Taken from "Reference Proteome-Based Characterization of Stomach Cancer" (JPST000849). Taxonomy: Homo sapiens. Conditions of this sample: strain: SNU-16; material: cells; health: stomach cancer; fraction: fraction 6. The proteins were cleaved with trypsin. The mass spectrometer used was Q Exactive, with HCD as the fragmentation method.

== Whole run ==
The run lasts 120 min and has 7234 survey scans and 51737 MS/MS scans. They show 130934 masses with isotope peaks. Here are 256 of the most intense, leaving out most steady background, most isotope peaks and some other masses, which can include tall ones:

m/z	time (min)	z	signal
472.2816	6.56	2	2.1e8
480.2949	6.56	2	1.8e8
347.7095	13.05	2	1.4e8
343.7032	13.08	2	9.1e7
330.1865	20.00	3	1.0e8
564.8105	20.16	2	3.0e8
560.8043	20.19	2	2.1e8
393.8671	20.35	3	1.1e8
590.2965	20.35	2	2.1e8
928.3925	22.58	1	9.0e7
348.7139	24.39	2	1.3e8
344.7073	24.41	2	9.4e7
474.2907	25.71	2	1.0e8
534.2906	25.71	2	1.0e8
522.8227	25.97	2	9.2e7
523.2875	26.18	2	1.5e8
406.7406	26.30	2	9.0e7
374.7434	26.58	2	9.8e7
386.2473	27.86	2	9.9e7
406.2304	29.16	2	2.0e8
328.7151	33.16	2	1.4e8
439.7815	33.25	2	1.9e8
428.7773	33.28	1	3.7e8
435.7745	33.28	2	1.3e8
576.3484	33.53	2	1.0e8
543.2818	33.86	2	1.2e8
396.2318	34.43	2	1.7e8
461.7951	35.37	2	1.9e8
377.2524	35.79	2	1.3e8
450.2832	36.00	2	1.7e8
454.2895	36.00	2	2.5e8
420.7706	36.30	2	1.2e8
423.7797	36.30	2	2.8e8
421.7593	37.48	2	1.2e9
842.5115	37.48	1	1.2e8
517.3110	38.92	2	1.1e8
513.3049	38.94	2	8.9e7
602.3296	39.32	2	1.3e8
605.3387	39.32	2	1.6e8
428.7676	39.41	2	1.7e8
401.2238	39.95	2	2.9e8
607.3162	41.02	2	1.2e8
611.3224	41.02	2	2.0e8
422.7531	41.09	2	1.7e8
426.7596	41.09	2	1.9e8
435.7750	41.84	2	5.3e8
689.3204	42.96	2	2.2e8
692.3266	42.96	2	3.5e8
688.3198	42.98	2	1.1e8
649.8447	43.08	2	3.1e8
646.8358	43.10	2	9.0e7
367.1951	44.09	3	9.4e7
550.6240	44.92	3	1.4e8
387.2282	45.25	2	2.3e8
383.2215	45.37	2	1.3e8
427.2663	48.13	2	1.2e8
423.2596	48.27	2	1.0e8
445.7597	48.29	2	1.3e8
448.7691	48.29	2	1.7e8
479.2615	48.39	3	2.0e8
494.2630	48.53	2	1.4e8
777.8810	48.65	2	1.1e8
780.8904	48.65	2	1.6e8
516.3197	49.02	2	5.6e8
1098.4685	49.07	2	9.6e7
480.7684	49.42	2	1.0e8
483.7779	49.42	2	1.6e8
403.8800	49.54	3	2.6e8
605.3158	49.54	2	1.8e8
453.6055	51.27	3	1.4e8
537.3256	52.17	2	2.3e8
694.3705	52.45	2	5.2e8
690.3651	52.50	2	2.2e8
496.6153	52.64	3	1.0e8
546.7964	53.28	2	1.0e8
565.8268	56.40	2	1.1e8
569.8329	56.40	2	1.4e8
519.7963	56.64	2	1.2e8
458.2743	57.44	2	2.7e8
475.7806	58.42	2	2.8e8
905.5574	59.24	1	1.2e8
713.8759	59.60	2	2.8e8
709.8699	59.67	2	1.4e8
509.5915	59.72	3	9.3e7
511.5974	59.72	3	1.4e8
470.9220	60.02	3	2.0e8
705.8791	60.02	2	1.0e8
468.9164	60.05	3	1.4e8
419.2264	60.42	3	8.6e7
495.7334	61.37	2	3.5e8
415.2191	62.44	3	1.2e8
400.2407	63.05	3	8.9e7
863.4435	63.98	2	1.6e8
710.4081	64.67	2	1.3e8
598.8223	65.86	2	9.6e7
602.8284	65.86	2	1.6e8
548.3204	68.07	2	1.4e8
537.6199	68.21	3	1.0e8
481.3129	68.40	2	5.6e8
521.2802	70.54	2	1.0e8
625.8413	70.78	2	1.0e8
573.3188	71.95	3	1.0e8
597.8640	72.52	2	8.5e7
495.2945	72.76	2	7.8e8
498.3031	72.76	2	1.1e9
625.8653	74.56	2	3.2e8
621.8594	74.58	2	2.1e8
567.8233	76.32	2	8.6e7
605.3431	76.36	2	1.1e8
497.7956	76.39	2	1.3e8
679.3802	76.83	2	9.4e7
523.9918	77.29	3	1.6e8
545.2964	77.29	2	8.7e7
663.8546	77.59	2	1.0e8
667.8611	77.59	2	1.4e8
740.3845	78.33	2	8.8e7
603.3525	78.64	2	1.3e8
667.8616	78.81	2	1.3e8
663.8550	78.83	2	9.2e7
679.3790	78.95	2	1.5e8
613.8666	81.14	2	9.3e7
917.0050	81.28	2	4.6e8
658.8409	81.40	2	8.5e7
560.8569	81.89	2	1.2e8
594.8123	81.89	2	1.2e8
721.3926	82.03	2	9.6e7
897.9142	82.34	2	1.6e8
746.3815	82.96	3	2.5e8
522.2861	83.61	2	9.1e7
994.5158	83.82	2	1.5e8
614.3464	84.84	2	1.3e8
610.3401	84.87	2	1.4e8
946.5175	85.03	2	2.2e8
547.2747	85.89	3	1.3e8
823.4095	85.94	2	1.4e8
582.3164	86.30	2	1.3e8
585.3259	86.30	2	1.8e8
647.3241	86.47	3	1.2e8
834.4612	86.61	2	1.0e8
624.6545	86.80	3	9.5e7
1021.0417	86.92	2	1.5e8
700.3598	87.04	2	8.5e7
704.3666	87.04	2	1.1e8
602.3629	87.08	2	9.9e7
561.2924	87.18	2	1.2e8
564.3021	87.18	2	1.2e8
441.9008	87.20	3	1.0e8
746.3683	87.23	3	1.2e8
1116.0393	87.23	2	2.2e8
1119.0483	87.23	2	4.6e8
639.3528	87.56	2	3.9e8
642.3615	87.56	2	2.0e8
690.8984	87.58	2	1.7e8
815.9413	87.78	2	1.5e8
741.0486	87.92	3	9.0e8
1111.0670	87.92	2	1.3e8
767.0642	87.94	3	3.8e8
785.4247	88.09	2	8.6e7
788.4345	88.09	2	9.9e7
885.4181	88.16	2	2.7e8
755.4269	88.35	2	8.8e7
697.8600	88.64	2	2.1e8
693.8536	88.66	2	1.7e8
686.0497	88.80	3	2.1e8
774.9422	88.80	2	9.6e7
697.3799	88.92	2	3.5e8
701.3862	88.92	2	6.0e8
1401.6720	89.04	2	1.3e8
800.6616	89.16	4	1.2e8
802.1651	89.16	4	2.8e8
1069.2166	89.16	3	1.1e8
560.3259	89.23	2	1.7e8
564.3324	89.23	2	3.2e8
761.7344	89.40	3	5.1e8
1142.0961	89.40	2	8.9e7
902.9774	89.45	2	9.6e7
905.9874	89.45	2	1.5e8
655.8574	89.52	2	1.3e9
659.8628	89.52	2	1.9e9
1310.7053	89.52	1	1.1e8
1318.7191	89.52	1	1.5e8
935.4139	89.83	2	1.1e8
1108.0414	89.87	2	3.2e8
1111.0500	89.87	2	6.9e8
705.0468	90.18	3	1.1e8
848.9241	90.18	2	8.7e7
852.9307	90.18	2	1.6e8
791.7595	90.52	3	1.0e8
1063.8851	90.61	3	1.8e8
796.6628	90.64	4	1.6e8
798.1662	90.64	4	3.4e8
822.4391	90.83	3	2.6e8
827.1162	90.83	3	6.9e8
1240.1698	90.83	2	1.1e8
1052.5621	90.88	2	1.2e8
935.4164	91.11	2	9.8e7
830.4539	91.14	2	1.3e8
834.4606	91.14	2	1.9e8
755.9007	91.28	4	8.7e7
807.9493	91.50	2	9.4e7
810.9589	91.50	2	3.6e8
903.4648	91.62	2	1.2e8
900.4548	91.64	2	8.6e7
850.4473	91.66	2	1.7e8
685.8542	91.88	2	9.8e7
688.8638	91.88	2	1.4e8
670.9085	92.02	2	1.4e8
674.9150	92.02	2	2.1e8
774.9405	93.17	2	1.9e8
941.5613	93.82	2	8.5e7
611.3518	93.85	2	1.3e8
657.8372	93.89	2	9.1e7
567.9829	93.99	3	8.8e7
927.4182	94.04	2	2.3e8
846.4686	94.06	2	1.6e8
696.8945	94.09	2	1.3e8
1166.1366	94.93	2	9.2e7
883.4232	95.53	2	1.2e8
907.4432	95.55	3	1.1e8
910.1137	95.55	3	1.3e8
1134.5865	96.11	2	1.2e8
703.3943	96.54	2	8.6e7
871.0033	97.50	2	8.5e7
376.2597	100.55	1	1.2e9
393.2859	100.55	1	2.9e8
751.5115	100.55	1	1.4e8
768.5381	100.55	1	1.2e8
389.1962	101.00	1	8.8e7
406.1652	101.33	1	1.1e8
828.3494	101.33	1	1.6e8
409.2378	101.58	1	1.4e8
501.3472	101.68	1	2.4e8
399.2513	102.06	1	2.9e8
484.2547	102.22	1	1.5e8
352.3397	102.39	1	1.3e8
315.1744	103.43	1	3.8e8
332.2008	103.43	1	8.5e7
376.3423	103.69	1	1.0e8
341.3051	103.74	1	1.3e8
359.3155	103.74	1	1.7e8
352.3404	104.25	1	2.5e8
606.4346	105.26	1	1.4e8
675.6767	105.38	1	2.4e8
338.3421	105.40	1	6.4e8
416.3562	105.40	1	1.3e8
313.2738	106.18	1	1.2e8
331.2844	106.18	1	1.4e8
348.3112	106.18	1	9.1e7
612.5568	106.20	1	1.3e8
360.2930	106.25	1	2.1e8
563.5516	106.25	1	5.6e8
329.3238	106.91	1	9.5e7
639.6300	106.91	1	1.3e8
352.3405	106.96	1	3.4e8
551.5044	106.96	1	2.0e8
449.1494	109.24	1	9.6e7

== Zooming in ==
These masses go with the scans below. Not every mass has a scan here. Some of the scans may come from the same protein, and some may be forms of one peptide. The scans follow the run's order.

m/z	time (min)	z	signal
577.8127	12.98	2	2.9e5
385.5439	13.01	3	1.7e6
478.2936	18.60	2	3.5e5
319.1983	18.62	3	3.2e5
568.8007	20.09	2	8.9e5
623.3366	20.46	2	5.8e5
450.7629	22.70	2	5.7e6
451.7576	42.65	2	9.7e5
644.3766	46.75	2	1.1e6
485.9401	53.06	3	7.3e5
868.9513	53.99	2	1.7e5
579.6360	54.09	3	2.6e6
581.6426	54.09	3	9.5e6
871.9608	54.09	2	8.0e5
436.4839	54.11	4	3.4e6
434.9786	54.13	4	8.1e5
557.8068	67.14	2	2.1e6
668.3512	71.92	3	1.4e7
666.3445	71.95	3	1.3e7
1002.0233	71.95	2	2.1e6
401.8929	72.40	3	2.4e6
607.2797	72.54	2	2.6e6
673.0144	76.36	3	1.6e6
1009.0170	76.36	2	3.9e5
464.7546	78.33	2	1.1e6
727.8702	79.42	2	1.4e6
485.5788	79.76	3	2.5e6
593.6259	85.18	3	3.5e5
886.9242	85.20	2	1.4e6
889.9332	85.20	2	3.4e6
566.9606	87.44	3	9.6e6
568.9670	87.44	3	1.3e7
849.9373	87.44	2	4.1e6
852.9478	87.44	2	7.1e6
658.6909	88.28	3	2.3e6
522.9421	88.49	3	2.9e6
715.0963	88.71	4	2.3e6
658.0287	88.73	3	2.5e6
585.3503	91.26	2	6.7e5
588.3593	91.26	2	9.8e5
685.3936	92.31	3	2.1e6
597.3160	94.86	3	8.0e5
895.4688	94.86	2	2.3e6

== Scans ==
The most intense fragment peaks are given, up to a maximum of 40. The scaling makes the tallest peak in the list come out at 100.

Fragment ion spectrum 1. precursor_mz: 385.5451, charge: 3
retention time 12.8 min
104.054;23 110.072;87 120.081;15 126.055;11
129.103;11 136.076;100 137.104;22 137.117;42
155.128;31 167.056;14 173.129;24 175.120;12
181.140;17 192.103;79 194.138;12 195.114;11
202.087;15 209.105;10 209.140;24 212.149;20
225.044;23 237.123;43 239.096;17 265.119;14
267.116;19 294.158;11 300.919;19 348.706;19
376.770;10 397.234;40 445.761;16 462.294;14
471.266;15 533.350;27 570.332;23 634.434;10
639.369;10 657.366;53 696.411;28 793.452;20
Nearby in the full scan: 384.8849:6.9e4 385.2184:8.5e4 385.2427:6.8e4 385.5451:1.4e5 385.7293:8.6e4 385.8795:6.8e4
Candidate: YTPPPHHIGK(+8), 99%
Labelled peaks: 110.072 imm H, 136.076 imm Y, 137.117 y1-H2O, 155.128 y1, 194.138 y2-H2O, 195.114 int PP, 212.149 y2, 237.123 a2, 265.119 b2, 348.706 y6^2, 397.234 y7^2, 445.761 y8^2, 462.294 y4, 696.411 y6, 793.452 y7

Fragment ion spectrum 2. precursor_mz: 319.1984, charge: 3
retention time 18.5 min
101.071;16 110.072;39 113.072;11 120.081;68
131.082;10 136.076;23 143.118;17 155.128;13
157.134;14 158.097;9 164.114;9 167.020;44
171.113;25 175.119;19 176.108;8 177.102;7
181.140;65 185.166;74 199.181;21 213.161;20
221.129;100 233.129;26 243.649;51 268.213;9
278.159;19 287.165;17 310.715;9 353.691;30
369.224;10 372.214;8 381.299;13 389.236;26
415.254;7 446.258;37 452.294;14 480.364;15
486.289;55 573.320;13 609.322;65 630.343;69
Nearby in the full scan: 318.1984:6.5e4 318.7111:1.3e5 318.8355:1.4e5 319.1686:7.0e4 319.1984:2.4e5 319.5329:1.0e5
Candidate: VILGSPAHR(+6), 99%
Labelled peaks: 110.072 imm H, 143.118 int LG-CO, 164.114 y1-NH3, 171.113 int LG, 181.140 y1, 185.166 a2, 213.161 b2, 243.649 y4^2, 278.159 y5-H2O^2, 287.165 y5^2, 372.214 y7^2, 389.236 y3, 486.289 y4, 573.320 y5, 630.343 y6

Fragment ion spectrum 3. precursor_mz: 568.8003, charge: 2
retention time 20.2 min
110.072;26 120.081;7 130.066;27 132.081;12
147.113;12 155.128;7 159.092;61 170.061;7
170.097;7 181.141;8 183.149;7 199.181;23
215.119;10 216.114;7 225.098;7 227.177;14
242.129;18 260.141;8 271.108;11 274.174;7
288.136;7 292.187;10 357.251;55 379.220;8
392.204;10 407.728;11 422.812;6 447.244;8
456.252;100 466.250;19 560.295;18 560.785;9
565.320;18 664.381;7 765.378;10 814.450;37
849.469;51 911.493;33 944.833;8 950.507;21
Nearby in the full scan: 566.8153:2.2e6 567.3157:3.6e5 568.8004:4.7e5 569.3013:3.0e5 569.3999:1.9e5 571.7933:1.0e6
Candidate: WTGGAVVSSHK(+8), 99%
Labelled peaks: 110.072 imm H, 155.128 y1, 159.092 imm W, 260.141 a2, 274.174 y2-H2O, 288.136 b2, 292.187 y2, 379.220 y3, 466.250 y4, 560.295 p-NH3^2, 565.320 y5, 664.381 y6, 849.469 y9, 950.507 y10

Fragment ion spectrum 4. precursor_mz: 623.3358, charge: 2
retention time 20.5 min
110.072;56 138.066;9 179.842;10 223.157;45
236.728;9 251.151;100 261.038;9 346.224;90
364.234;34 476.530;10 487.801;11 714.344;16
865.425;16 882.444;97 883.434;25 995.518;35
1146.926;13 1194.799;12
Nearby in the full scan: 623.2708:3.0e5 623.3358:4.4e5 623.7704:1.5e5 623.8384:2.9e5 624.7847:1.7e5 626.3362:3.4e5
Candidate: HILQQQETSR(+6), 50%
Labelled peaks: 110.072 imm H, 223.157 a2, 251.151 b2, 346.224 b3-H2O, 364.234 b3, 865.425 y7-NH3, 882.444 y7, 995.518 y8

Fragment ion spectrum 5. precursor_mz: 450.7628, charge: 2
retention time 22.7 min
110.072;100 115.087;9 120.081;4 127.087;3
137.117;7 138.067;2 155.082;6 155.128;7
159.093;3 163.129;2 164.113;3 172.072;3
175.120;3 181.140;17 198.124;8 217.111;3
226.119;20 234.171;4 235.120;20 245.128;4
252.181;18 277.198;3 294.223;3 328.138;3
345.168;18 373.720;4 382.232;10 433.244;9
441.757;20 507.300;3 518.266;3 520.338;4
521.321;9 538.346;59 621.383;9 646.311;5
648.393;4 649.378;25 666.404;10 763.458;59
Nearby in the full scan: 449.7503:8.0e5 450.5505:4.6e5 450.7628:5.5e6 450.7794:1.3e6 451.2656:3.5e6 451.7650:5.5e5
Candidate: HPQPFLR(+6), 99%
Labelled peaks: 110.072 imm H, 120.081 imm F, 163.129 y1-H2O, 164.113 y1-NH3, 181.140 y1, 198.124 int PQ-CO, 217.111 b2-H2O, 226.119 int PQ, 235.120 b2, 245.128 int PF, 277.198 y2-NH3, 294.223 y2, 345.168 b3-H2O, 373.720 y6-NH3^2, 382.232 y6^2, 441.757 p-H2O^2, 520.338 y4-H2O, 521.321 y4-NH3, 538.346 y4, 649.378 y5-NH3, 666.404 y5, 763.458 y6

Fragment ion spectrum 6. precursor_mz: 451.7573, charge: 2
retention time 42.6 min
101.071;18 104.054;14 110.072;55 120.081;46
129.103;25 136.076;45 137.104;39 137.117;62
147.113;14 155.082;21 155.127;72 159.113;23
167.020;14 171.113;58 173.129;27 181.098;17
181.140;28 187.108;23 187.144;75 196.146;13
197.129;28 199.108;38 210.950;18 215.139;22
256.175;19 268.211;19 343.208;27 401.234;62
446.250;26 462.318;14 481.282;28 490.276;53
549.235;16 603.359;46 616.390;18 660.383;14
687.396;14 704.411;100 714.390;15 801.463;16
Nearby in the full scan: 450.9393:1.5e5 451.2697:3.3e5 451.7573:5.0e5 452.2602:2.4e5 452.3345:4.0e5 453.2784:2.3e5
Candidate: TPTLFSTK(+8), 99%
Labelled peaks: 120.081 imm F, 137.117 y1-H2O, 155.127 y1, 171.113 a2, 181.098 b2-H2O, 187.144 int TL-CO, 197.129 int TL-H2O, 199.108 b2, 215.139 int TL, 256.175 y2, 343.208 y3, 401.234 y7^2, 490.276 y4, 603.359 y5, 704.411 y6, 801.463 y7

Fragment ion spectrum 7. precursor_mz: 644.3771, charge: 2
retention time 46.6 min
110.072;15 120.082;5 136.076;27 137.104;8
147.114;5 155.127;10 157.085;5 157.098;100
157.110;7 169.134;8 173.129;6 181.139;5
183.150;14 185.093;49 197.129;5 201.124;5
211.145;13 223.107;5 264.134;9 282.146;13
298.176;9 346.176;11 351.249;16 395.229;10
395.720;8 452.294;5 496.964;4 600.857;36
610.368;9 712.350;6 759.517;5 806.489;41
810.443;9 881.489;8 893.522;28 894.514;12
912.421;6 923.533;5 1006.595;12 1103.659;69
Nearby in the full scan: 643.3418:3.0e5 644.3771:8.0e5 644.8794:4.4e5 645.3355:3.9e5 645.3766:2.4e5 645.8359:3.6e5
Candidate: SPPLSPVGTTPVK(+8), 99%
Labelled peaks: 155.127 y1, 157.098 a2, 169.134 int PV-CO, 173.129 int LS-CO, 183.150 int PL-CO, 185.093 b2, 197.129 int PV, 201.124 int LS, 211.145 int PL, 264.134 b3-H2O, 282.146 b3, 298.176 int PLS, 351.249 y3, 395.229 b4, 452.294 y4, 600.857 y12^2, 610.368 y6, 806.489 y8, 893.522 y9, 1103.659 y11

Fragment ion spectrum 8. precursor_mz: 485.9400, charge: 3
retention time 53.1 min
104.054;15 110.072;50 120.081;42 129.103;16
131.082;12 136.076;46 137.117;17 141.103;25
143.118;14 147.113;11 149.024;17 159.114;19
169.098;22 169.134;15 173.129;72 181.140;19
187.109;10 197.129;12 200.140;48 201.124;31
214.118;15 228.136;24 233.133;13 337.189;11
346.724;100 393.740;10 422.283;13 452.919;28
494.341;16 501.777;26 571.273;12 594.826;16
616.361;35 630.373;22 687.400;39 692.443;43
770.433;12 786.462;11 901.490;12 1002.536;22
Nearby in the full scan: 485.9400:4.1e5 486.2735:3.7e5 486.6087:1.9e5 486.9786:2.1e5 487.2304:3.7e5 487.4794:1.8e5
Candidate: VPASVTDVAGHLQR(+6), 99%
Labelled peaks: 110.072 imm H, 169.134 a2, 181.140 y1, 197.129 b2, 228.136 int VAG, 337.189 b4-H2O, 393.740 y7^2, 422.283 y3, 452.919 y13^3, 501.777 y9^2, 571.273 int PASVTD, 594.826 y11^2, 616.361 y5, 687.400 y6, 786.462 y7, 901.490 y8, 1002.536 y9

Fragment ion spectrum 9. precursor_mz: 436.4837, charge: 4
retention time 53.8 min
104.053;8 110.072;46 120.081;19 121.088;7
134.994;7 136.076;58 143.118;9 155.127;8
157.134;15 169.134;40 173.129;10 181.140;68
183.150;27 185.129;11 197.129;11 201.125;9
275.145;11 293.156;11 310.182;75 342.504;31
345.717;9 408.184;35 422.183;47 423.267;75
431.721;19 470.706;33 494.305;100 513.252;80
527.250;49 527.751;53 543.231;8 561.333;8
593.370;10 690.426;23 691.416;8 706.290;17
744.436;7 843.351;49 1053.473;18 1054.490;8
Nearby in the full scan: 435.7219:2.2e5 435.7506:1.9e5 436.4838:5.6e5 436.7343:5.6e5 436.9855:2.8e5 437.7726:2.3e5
Candidate: YGAHNYHPLPVALER(+6), 99%
Labelled peaks: 110.072 imm H, 136.076 imm Y, 157.134 int AL-CO, 169.134 int PV-CO, 181.140 y1, 185.129 int AL, 197.129 int PV, 293.156 y2-NH3, 310.182 y2, 345.717 y6^2, 422.183 b7^2, 423.267 y3, 470.706 b8^2, 494.305 y4, 527.250 b9^2, 527.751 b9^2+i, 543.231 b5, 593.370 y5, 690.426 y6, 706.290 b6, 843.351 b7

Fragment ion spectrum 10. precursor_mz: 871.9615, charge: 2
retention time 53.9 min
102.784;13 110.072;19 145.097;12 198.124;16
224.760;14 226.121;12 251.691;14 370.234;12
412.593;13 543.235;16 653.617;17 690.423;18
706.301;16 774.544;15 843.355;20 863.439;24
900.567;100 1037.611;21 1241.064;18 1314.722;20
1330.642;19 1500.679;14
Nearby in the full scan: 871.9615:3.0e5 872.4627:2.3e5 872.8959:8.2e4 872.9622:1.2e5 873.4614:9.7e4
The same neutral mass as scan 9, in a different charge state and at about the same time. Recurring here: that scan's b5, b6, b7 and y6.
Candidate: YGAHNYHPLPVALER(+6), 90%
Labelled peaks: 110.072 imm H, 543.235 b5, 690.423 y6, 706.301 b6, 843.355 b7, 863.439 p-NH3^2, 900.567 y8, 1037.611 y9, 1314.722 y11

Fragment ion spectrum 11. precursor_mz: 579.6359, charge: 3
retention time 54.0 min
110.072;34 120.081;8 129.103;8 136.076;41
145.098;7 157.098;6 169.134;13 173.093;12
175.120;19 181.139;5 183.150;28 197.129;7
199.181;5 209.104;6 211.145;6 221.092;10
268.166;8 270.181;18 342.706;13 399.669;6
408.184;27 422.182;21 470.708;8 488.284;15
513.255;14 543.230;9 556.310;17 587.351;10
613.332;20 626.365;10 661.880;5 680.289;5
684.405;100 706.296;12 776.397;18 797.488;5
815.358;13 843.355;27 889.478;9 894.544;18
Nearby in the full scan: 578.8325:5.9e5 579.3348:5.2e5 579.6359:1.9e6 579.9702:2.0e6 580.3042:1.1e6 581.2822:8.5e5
Compared with scan 9, this peptide measures about 6.02 Da lighter. The peaks in common include that scan's b5, b6, b7, b7^2 and b8^2. Shifted by that mass, divided by the ion's charge: scan 9's y1 to 175.120, y4 to 488.284, y5 to 587.351, y6 to 684.405, y6^2 to 342.706.
Candidate: YGAHNYHPLPVALER, 99%
Labelled peaks: 110.072 imm H, 136.076 imm Y, 169.134 int PV-CO, 175.120 y1, 183.150 int PL-CO, 197.129 int PV, 209.104 int AH, 211.145 int PL, 221.092 b2, 268.166 int PVA, 342.706 y6^2, 422.182 b7^2, 470.708 b8^2, 488.284 y4, 543.230 b5, 587.351 y5, 684.405 y6, 706.296 b6, 797.488 y7, 815.358 a7, 843.355 b7, 894.544 y8

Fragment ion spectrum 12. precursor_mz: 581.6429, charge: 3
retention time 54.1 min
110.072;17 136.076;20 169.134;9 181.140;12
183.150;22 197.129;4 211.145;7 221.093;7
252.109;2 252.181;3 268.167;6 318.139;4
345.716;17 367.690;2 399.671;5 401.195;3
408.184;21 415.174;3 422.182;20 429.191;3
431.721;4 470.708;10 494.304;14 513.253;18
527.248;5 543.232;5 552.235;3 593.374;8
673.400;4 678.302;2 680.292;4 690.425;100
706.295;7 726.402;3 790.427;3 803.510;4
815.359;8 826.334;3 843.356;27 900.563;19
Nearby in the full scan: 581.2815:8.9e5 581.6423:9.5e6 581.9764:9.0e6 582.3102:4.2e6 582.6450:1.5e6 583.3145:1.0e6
Same neutral mass as scan 9, in a different charge state and at about the same time. The peaks in common include scan 9's b7^2, b8^2, b9^2, y1, y4, y5, y6 and y6^2.
Candidate: YGAHNYHPLPVALER(+6), 99%
Labelled peaks: 110.072 imm H, 136.076 imm Y, 169.134 int PV-CO, 181.140 y1, 183.150 int PL-CO, 197.129 int PV, 211.145 int PL, 221.093 b2, 252.109 int HN, 268.167 int PVA, 345.716 y6^2, 401.195 a4, 415.174 int HNY, 422.182 b7^2, 429.191 b4, 470.708 b8^2, 494.304 y4, 527.248 b9^2, 543.232 b5, 552.235 int HNYH, 593.374 y5, 673.400 y6-NH3, 678.302 a6, 690.425 y6, 706.295 b6, 726.402 y12^2, 790.427 y14^2, 803.510 y7, 815.359 a7, 826.334 b7-NH3, 843.356 b7, 900.563 y8

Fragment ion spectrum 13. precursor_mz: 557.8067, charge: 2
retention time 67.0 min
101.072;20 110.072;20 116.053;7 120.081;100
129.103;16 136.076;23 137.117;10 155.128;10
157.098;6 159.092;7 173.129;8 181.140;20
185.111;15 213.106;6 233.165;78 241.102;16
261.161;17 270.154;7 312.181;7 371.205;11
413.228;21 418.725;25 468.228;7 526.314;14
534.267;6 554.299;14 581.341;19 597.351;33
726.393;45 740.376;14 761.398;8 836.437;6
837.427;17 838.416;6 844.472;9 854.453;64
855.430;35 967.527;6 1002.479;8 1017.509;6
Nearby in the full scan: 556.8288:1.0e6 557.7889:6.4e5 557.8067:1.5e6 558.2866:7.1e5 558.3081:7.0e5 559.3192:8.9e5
Candidate: FLQEALTMR(+6), 99%
Labelled peaks: 101.072 imm Q, 120.081 imm F, 181.140 y1, 233.165 a2, 261.161 b2, 312.181 y2, 371.205 b3-H2O, 413.228 y3, 418.725 y7-H2O^2, 526.314 y4, 597.351 y5, 726.393 y6, 836.437 y7-H2O, 837.427 y7-NH3, 854.453 y7

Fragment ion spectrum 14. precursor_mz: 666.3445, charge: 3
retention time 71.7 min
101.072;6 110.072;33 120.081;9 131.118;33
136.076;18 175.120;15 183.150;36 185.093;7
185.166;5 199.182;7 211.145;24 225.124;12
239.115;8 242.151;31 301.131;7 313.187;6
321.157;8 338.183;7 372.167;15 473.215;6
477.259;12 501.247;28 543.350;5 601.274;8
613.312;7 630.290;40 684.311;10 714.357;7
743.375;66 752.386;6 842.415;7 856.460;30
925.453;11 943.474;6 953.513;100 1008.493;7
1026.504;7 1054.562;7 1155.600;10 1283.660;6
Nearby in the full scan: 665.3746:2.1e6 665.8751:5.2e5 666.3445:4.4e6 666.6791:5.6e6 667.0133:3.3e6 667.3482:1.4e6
Candidate: LQAYHTQTTPLIEYYR, 99%
Labelled peaks: 101.072 imm Q, 110.072 imm H, 136.076 imm Y, 175.120 y1, 183.150 int PL-CO, 211.145 int PL, 225.124 b2-NH3, 239.115 int HT, 242.151 b2, 301.131 int YH, 313.187 b3, 321.157 y2-NH3, 338.183 y2, 372.167 int AYH, 473.215 int AYHT, 477.259 y7^2, 501.247 y3, 613.312 b5, 630.290 y4, 714.357 b6, 743.375 y5, 752.386 y12-H2O^2, 842.415 b7, 856.460 y6, 925.453 b8-H2O, 943.474 b8, 953.513 y7, 1026.504 b9-H2O, 1054.562 y8, 1155.600 y9, 1283.660 y10

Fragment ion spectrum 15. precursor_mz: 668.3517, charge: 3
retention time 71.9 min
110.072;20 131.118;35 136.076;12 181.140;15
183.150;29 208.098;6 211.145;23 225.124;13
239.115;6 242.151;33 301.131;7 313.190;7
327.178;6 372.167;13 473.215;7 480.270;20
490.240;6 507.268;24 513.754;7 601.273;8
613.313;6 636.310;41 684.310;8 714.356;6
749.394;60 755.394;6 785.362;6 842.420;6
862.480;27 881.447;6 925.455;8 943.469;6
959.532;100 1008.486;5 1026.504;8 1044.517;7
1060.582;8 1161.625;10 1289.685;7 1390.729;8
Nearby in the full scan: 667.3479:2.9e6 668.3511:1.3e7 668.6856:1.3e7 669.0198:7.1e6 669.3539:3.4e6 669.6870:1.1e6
Relative to scan 14, the neutral mass is about 6.02 Da heavier. The peaks in common include that scan's b2, b3, b5, b6, b7 and b8. Shifted by that mass: that scan's y1 to 181.140, y3 to 507.268, y4 to 636.310, y5 to 749.394, y6 to 862.480.
Candidate: LQAYHTQTTPLIEYYR(+6), 99%
Labelled peaks: 110.072 imm H, 136.076 imm Y, 181.140 y1, 183.150 int PL-CO, 211.145 int PL, 225.124 b2-NH3, 239.115 int HT, 242.151 b2, 301.131 int YH, 313.190 b3, 327.178 y2-NH3, 372.167 int AYH, 473.215 int AYHT, 480.270 y7^2, 490.240 y3-NH3, 507.268 y3, 513.754 b9-H2O^2, 613.313 b5, 636.310 y4, 714.356 b6, 749.394 y5, 755.394 y12-H2O^2, 842.420 b7, 862.480 y6, 881.447 y14^2, 925.455 b8-H2O, 943.469 b8, 959.532 y7, 1026.504 b9-H2O, 1044.517 b9, 1060.582 y8, 1161.625 y9, 1289.685 y10, 1390.729 y11

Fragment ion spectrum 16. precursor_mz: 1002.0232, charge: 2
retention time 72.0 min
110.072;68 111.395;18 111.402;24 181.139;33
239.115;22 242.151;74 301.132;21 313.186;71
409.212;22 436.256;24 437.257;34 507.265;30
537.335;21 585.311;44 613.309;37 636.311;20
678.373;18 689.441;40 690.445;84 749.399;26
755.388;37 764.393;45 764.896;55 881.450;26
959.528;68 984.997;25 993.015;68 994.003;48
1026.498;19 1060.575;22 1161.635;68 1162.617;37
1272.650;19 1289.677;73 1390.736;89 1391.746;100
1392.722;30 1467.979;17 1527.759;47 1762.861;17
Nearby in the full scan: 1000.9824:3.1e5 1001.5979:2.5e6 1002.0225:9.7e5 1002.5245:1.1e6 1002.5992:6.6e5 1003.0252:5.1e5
Same neutral mass as scan 15, at another charge and at about the same time. Shared peaks include that scan's y4, y5, y7, y8, y9, y10, y11 and y14^2.
Candidate: LQAYHTQTTPLIEYYR(+6), 99%
Labelled peaks: 110.072 imm H, 181.139 y1, 239.115 int HT, 242.151 b2, 301.132 int YH, 313.186 b3, 507.265 y3, 585.311 a5, 613.309 b5, 636.311 y4, 749.399 y5, 755.388 y12-H2O^2, 764.393 y12^2, 764.896 y12^2+i, 881.450 y14^2, 959.528 y7, 993.015 p-H2O^2, 1026.498 b9-H2O, 1060.575 y8, 1161.635 y9, 1272.650 y10-NH3, 1289.677 y10, 1390.736 y11, 1391.746 y11+i

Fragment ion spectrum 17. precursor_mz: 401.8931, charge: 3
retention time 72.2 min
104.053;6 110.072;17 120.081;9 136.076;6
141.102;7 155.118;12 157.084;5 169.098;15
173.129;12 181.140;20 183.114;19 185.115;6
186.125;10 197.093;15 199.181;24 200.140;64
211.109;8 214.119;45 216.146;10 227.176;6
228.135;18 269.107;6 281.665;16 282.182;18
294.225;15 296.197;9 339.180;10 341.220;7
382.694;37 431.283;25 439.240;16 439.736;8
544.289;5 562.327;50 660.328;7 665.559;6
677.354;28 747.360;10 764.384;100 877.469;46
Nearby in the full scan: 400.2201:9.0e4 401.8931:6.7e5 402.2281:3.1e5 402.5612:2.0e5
Candidate: VNILSDMHLR(+6), 99%
Labelled peaks: 104.053 imm M, 110.072 imm H, 181.140 y1, 186.125 a2, 197.093 b2-NH3, 199.181 int IL-CO, 200.140 int NI-CO, 214.119 b2, 216.146 y3^2, 227.176 int IL, 228.135 int NI, 269.107 int MH, 281.665 y4^2, 294.225 y2, 339.180 y5^2, 341.220 int NIL, 382.694 y6^2, 431.283 y3, 439.240 y7^2, 544.289 y9-NH3^2, 562.327 y4, 660.328 y5-NH3, 677.354 y5, 747.360 y6-NH3, 764.384 y6, 877.469 y7

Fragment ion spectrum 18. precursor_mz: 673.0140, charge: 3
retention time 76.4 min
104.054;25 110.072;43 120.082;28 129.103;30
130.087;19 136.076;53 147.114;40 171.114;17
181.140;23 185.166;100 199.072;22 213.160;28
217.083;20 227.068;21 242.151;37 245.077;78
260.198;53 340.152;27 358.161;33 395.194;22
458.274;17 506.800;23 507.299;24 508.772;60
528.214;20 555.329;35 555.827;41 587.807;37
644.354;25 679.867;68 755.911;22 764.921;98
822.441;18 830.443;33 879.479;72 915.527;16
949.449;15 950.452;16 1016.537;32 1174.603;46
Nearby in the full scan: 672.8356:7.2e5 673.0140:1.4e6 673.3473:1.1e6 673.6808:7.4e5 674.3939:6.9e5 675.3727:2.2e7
Candidate: EDLMGLAIGTHGSNIQQAR(+6), 99%
Labelled peaks: 104.054 imm M, 110.072 imm H, 171.114 int GL, 181.140 y1, 217.083 a2, 227.068 b2-H2O, 242.151 int IQ, 245.077 b2, 340.152 b3-H2O, 358.161 b3, 508.772 y9^2, 528.214 b5-H2O, 587.807 y11^2, 644.354 y12^2, 679.867 y13^2, 755.911 y15-H2O^2, 764.921 y15^2, 830.443 y16^2, 879.479 y8, 1016.537 y9, 1174.603 y11

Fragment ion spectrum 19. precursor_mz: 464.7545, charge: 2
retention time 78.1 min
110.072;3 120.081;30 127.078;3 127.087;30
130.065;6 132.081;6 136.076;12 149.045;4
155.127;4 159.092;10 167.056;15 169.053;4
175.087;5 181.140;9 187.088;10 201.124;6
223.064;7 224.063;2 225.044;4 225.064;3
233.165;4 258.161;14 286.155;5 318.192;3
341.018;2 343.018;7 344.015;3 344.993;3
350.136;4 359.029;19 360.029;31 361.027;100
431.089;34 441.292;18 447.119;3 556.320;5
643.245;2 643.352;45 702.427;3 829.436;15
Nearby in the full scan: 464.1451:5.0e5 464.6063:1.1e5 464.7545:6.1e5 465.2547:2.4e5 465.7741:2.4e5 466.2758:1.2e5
Candidate: VWSDFLR(+6), 99%
Labelled peaks: 120.081 imm F, 159.092 imm W, 181.140 y1, 258.161 a2, 286.155 b2, 350.136 int SDF, 441.292 y3, 556.320 y4, 643.352 y5, 829.436 y6

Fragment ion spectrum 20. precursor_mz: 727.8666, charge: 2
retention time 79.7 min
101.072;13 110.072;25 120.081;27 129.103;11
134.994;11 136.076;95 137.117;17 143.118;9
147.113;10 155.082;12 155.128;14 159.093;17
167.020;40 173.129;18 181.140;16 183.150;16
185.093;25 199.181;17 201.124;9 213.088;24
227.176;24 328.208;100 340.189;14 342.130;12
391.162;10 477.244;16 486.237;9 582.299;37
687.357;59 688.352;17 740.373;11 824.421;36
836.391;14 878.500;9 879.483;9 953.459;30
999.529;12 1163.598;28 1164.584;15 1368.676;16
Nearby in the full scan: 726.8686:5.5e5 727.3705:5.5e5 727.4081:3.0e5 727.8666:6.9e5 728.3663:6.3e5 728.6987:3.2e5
Candidate: AGYPLEHPFDFR(+6), 99%
Labelled peaks: 101.072 a2, 110.072 imm H, 120.081 imm F, 136.076 imm Y, 181.140 y1, 328.208 y2, 340.189 int PLE, 477.244 int PLEH, 582.299 y9^2, 687.357 y5, 824.421 y6, 953.459 y7, 1163.598 y9

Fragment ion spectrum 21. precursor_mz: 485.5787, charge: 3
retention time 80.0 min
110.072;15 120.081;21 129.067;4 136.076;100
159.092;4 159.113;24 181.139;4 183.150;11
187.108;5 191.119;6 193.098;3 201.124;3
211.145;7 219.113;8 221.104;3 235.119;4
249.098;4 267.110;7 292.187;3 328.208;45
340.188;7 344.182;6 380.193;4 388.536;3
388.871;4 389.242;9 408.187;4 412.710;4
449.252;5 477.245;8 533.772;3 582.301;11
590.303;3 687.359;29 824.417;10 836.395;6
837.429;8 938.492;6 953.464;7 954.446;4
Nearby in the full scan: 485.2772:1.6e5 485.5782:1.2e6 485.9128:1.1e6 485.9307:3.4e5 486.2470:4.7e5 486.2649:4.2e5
The same neutral mass as scan 20, at another charge and at about the same time. The peaks in common include that scan's y1, y2, y5, y6, y7 and y9^2.
Candidate: AGYPLEHPFDFR(+6), 99%
Labelled peaks: 110.072 imm H, 120.081 imm F, 129.067 b2, 136.076 imm Y, 181.139 y1, 183.150 int PL-CO, 211.145 int PL, 235.119 int HP, 249.098 int EH-H2O, 267.110 int EH, 328.208 y2, 340.188 int PLE, 344.182 y5^2, 380.193 int LEH, 388.536 y9^3, 388.871 y9^3+i, 412.710 y6^2, 477.245 int PLEH, 533.772 y8^2, 582.301 y9^2, 590.303 y4, 687.359 y5, 824.417 y6, 953.464 y7

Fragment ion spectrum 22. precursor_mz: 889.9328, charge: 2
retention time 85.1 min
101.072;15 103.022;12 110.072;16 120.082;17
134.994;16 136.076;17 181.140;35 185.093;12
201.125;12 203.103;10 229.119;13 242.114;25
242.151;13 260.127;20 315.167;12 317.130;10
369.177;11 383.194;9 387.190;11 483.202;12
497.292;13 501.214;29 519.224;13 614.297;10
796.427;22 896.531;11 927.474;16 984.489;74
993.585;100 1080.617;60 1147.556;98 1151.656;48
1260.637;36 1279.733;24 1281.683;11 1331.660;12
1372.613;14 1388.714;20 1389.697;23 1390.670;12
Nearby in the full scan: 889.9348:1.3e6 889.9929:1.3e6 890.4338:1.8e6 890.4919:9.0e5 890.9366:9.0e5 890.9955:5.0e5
Candidate: TTGMGAIYGMAQTTVDR(+6), 99%
Labelled peaks: 101.072 imm Q, 136.076 imm Y, 181.140 y1, 185.093 b2-H2O, 201.125 int TV, 203.103 b2, 242.114 b3-H2O, 242.151 int GAI, 260.127 b3, 317.130 int GMGA, 501.214 b6-H2O, 519.224 b6, 614.297 b7-H2O, 796.427 y7, 927.474 y8, 984.489 y9, 1147.556 y10, 1260.637 y11

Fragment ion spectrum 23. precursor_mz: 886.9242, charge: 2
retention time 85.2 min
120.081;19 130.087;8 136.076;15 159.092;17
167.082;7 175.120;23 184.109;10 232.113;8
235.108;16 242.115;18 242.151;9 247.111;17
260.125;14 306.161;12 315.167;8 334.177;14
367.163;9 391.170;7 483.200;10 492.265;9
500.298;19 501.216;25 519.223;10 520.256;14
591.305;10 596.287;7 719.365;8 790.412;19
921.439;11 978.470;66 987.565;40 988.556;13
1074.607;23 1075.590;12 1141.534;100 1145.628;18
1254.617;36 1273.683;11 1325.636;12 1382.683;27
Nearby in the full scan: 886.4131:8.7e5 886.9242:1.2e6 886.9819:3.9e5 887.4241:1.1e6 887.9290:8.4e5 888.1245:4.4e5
Compared with scan 22, this peptide measures about 6.02 Da lighter. Recurring here: that scan's b3 and b6. Shifted by that mass: scan 22's y1 to 175.120, y7 to 790.412, y8 to 921.439, y9 to 978.470, y10 to 1141.534.
Candidate: TTGMGAIYGMAQTTVDR, 99%
Labelled peaks: 136.076 imm Y, 175.120 y1, 242.115 b3-H2O, 242.151 int GAI, 260.125 b3, 334.177 int IYG, 391.170 b4, 501.216 b6-H2O, 519.223 b6, 591.305 y5, 719.365 y6, 790.412 y7, 921.439 y8, 978.470 y9, 1141.534 y10, 1254.617 y11, 1325.636 y12, 1382.683 y13

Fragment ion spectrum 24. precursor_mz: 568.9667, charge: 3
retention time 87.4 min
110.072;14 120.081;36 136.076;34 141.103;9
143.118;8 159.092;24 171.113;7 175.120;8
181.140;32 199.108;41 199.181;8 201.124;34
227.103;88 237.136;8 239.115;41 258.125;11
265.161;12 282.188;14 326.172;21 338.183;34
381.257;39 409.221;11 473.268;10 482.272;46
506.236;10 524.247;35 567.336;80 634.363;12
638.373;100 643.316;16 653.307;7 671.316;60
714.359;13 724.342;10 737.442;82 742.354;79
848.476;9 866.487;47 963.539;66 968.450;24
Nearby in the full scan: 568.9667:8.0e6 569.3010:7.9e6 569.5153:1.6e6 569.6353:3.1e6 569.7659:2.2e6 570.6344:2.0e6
Candidate: THVADFAPEVAWVTR(+6), 99%
Labelled peaks: 110.072 imm H, 120.081 imm F, 143.118 int VA-CO, 159.092 imm W, 171.113 int VA, 181.140 y1, 199.108 int PE-CO, 201.124 int VT, 227.103 int PE, 237.136 int HV, 239.115 b2, 258.125 int AW, 265.161 y2-NH3, 282.188 y2, 326.172 int PEV, 338.183 b3, 381.257 y3, 409.221 b4, 473.268 y8-H2O^2, 482.272 y8^2, 506.236 b5-H2O, 524.247 b5, 567.336 y4, 638.373 y5, 653.307 b6-H2O, 671.316 b6, 714.359 a7, 724.342 b7-H2O, 737.442 y6, 742.354 b7, 848.476 y7-H2O, 866.487 y7, 963.539 y8, 968.450 b9

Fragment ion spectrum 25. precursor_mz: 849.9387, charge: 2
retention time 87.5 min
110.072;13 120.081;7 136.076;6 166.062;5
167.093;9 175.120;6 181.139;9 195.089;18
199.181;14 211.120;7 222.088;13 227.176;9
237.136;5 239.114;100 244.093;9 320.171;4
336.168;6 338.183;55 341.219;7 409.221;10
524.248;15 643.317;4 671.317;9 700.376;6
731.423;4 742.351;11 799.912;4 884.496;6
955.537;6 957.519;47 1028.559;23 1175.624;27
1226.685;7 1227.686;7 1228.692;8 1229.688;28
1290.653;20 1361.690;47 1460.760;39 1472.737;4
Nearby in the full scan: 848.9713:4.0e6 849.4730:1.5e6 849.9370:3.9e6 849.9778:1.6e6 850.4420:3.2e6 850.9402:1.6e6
Relative to scan 24, the neutral mass is about 6.02 Da lighter. Shared peaks include scan 24's b2, b3, b4, b5, b6 and b7. Shifted by that mass: that scan's y1 to 175.120, y6 to 731.423, y8 to 957.519.
Candidate: THVADFAPEVAWVTR, 99%
Labelled peaks: 110.072 imm H, 120.081 imm F, 175.120 y1, 211.120 a2, 237.136 int HV, 239.114 b2, 320.171 b3-H2O, 338.183 b3, 409.221 b4, 524.248 b5, 671.317 b6, 731.423 y6, 742.351 b7, 957.519 y8, 1028.559 y9, 1175.624 y10, 1290.653 y11, 1361.690 y12, 1460.760 y13

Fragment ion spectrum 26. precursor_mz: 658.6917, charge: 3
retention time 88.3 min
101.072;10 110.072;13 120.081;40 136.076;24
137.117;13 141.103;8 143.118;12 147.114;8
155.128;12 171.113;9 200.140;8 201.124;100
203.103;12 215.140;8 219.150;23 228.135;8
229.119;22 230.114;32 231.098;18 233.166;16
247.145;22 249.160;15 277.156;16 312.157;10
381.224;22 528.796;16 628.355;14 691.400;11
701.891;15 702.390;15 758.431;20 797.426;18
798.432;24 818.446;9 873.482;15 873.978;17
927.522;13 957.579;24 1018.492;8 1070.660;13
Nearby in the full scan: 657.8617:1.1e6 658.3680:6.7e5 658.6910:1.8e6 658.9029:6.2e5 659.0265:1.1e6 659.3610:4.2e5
Candidate: DITELFSQLHVSSK(+8)PEK(+8), 99%
Labelled peaks: 101.072 imm Q, 110.072 imm H, 120.081 imm F, 137.117 y1-H2O, 155.128 y1, 201.124 a2, 203.103 int TE-CO, 215.140 int IT, 229.119 b2, 231.098 int TE, 312.157 b3-H2O, 381.224 y3, 628.355 y11^2, 691.400 y6, 701.891 y12^2, 702.390 y12^2+i, 758.431 y13^2, 797.426 b14^2, 873.482 y15^2, 873.978 y15^2+i, 927.522 y8

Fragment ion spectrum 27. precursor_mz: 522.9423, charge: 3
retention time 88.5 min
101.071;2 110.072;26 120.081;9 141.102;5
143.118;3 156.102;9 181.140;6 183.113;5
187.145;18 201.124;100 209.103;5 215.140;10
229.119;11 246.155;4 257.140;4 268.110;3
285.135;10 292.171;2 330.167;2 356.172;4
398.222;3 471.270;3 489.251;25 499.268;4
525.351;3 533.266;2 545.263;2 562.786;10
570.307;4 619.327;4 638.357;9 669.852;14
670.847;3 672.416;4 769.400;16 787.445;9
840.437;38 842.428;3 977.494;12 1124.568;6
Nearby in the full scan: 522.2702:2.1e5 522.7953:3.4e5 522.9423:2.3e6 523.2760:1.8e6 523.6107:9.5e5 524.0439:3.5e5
Candidate: DITLFHAMDTLQR(+6), 99%
Labelled peaks: 101.071 imm Q, 110.072 imm H, 120.081 imm F, 181.140 y1, 187.145 int IT-CO, 201.124 a2, 209.103 int HA, 215.140 int IT, 229.119 b2, 257.140 int FH-CO, 285.135 int FH, 292.171 y2-NH3, 330.167 b3, 356.172 int FHA, 398.222 int LFH, 489.251 y8^2, 499.268 int TLFH, 562.786 y9^2, 619.327 y10^2, 638.357 y5, 669.852 y11^2, 769.400 y6, 840.437 y7, 977.494 y8, 1124.568 y9

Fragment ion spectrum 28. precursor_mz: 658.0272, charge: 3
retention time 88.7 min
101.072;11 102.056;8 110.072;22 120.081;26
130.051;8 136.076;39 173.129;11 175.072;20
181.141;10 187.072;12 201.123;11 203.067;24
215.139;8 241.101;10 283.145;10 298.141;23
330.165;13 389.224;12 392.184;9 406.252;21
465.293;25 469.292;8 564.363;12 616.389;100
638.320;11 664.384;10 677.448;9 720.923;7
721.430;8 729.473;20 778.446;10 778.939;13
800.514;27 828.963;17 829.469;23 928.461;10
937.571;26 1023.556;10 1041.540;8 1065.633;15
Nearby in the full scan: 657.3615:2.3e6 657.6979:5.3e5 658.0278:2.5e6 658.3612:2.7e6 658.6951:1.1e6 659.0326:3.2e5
Candidate: DSLTDLYVQHAIPLPQR(+6), 99%
Labelled peaks: 101.072 imm Q, 110.072 imm H, 136.076 imm Y, 173.129 int SL-CO, 175.072 a2, 181.141 y1, 201.123 int SL, 203.067 b2, 215.139 int LT, 298.141 b3-H2O, 330.165 int LTD, 389.224 y3-NH3, 392.184 int DLY, 406.252 y3, 469.292 y8^2, 616.389 y5, 664.384 y11^2, 720.923 y12^2, 721.430 y12^2+i, 729.473 y6, 778.446 y13^2, 800.514 y7, 828.963 y14^2, 829.469 y14^2+i, 937.571 y8, 1065.633 y9

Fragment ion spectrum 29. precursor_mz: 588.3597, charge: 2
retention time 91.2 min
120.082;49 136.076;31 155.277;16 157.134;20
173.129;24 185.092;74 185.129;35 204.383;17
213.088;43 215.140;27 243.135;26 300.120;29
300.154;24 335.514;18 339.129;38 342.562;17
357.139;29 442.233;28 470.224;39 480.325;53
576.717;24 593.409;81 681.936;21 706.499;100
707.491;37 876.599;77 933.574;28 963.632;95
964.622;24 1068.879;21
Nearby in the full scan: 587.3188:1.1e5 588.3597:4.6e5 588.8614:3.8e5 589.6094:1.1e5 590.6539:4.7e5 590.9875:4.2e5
Candidate: DPSGLLISVIR(+6), 99%
Labelled peaks: 185.092 a2, 213.088 b2, 300.120 b3, 339.129 b4-H2O, 357.139 b4, 442.233 a5, 470.224 b5, 480.325 y4, 593.409 y5, 706.499 y6, 876.599 y8, 963.632 y9

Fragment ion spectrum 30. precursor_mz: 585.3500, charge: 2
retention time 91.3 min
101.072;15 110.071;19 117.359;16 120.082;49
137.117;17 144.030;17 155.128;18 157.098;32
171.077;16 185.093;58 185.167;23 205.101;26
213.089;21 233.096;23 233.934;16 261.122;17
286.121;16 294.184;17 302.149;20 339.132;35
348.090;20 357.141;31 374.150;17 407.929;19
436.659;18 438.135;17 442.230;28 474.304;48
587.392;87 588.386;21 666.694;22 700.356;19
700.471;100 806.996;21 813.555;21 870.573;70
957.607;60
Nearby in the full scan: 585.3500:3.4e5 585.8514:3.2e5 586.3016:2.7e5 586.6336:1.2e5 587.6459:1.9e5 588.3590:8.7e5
Relative to scan 29, the neutral mass is about 6.02 Da lighter. Recurring here: scan 29's b2 and b4. Shifted by that mass: that scan's y4 to 474.304, y5 to 587.392, y6 to 700.471, y8 to 870.573, y9 to 957.607.
Candidate: DPSGLLISVIR, 99%
Labelled peaks: 185.093 a2, 213.089 b2, 339.132 b4-H2O, 357.141 b4, 474.304 y4, 587.392 y5, 700.471 y6, 813.555 y7, 870.573 y8, 957.607 y9

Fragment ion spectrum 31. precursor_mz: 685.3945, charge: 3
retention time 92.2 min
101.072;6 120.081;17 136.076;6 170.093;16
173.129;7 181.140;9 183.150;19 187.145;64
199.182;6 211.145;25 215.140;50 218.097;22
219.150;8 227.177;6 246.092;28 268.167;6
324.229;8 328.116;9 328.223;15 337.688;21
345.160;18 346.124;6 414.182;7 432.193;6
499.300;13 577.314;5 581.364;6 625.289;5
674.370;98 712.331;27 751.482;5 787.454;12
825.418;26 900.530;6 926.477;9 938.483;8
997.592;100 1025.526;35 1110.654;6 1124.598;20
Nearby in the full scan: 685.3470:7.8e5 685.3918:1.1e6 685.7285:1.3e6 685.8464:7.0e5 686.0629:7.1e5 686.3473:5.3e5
Candidate: TLLATVDETIPLLPASTHR(+6), 99%
Labelled peaks: 181.140 y1, 183.150 int IP-CO, 187.145 a2, 199.182 int LL-CO, 211.145 int IP, 215.140 b2, 227.177 int LL, 324.229 int IPL, 328.116 int DET-H2O, 328.223 b3, 337.688 y6^2, 346.124 int DET, 499.300 y9^2, 577.314 y5, 581.364 b6-H2O, 674.370 y6, 787.454 y7, 900.530 y8, 926.477 b9-H2O, 997.592 y9

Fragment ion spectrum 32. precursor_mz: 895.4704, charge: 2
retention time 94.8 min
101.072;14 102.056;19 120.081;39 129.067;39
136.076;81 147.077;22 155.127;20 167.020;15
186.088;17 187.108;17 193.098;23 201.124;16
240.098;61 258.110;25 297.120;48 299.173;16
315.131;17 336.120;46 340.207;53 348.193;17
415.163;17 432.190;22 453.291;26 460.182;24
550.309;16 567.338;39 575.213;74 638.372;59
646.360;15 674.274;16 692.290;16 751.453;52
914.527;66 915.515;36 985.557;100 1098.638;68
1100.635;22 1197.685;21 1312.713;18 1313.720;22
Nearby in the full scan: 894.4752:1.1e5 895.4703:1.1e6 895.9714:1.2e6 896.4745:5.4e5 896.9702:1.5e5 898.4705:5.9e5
Candidate: EQGYDVIAYLANIGQK(+8), 99%
Labelled peaks: 101.072 imm Q, 102.056 a1, 136.076 imm Y, 155.127 y1, 186.088 int QG, 240.098 b2-H2O, 258.110 b2, 297.120 b3-H2O, 299.173 int LAN, 315.131 b3, 336.120 int GYD, 340.207 y3, 348.193 int IAY, 453.291 y4, 460.182 b4-H2O, 550.309 y5-NH3, 567.338 y5, 575.213 b5-H2O, 638.372 y6, 674.274 b6-H2O, 692.290 b6, 751.453 y7, 914.527 y8, 985.557 y9, 1098.638 y10

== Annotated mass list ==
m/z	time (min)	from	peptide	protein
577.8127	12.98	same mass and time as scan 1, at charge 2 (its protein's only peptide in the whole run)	YTPPPHHIGK(+8)	NDUFS5 (rests on one peptide)
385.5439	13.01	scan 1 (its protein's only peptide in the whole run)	YTPPPHHIGK(+8)	NDUFS5 (rests on one peptide)
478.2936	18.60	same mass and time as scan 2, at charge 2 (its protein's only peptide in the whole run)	VILGSPAHR(+6)	HTRA2 (rests on one peptide)
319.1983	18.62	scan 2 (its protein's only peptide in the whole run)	VILGSPAHR(+6)	HTRA2 (rests on one peptide)
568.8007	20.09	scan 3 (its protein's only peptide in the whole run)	WTGGAVVSSHK(+8)	KIAA1671 (rests on one peptide)
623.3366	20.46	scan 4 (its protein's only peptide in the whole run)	HILQQQETSR(+6) (uncertain)	HELZ, if the peptide is right (rests on one peptide)
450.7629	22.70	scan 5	HPQPFLR(+6)	EPRS1
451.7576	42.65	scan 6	TPTLFSTK(+8)	TARS2
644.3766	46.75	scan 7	SPPLSPVGTTPVK(+8)	C2orf49
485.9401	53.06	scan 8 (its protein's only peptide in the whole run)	VPASVTDVAGHLQR(+6)	LRRC8E (rests on one peptide)
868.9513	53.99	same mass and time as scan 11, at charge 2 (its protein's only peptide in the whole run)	YGAHNYHPLPVALER	OAT (rests on one peptide)
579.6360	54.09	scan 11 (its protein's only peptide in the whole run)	YGAHNYHPLPVALER	OAT (rests on one peptide)
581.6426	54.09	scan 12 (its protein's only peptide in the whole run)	YGAHNYHPLPVALER(+6)	OAT (rests on one peptide)
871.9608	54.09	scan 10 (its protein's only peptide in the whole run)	YGAHNYHPLPVALER(+6)	OAT (rests on one peptide)
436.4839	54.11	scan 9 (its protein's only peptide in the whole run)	YGAHNYHPLPVALER(+6)	OAT (rests on one peptide)
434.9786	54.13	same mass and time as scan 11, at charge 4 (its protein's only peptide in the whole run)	YGAHNYHPLPVALER	OAT (rests on one peptide)
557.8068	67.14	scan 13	FLQEALTMR(+6)	PTK2
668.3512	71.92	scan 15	LQAYHTQTTPLIEYYR(+6)	AK2
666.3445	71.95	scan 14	LQAYHTQTTPLIEYYR	AK2
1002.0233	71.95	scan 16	LQAYHTQTTPLIEYYR(+6)	AK2
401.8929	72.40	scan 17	VNILSDMHLR(+6)	FXR1
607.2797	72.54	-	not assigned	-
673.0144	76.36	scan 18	EDLMGLAIGTHGSNIQQAR(+6)	FXR1
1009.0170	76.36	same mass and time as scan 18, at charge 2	EDLMGLAIGTHGSNIQQAR(+6)	FXR1
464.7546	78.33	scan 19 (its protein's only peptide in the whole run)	VWSDFLR(+6)	MSTO1 (rests on one peptide)
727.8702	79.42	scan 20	AGYPLEHPFDFR(+6)	SGPL1
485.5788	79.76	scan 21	AGYPLEHPFDFR(+6)	SGPL1
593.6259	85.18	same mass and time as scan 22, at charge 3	TTGMGAIYGMAQTTVDR(+6)	SGPL1
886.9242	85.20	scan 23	TTGMGAIYGMAQTTVDR	SGPL1
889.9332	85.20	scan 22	TTGMGAIYGMAQTTVDR(+6)	SGPL1
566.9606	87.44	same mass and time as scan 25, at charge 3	THVADFAPEVAWVTR	EPRS1
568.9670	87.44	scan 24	THVADFAPEVAWVTR(+6)	EPRS1
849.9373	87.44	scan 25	THVADFAPEVAWVTR	EPRS1
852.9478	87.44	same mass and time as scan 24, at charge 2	THVADFAPEVAWVTR(+6)	EPRS1
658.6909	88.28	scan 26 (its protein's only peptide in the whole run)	DITELFSQLHVSSK(+8)PEK(+8)	FAM114A2 (rests on one peptide)
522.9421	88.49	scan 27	DITLFHAMDTLQR(+6)	MTA2
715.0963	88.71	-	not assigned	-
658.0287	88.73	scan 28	DSLTDLYVQHAIPLPQR(+6)	C2orf49
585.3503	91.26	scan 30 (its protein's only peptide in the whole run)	DPSGLLISVIR	EXOC4 (rests on one peptide)
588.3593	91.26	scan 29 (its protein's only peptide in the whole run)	DPSGLLISVIR(+6)	EXOC4 (rests on one peptide)
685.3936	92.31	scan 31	TLLATVDETIPLLPASTHR(+6)	PTK2
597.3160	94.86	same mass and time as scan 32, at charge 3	EQGYDVIAYLANIGQK(+8)	ASS1
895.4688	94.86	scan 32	EQGYDVIAYLANIGQK(+8)	ASS1

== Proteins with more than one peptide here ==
- Scans 5, 24 and 25: 2 peptides of Bifunctional glutamate/proline--tRNA ligase (EPRS1, P07814). These scans cover residues 1092-1106 and 1157-1163 of its 1512 residues.
- Scans 7 and 28: 2 peptides of Ashwin (C2orf49, Q9BVC5). These scans cover residues 47-63 and 189-201 of its 232 residues.
- Scans 13 and 31: 2 peptides of Focal adhesion kinase 1 (PTK2, Q05397). These scans cover residues 468-476 and 963-981 of its 1052 residues.
- Scans 17 and 18: 2 peptides of RNA-binding protein FXR1 (FXR1, P51114). These scans cover residues 181-190 and 227-245 of its 621 residues.
- Scans 20, 21, 22 and 23: 2 peptides of Sphingosine-1-phosphate lyase 1 (SGPL1, O95470). These scans cover residues 329-340 and 519-535 of its 568 residues.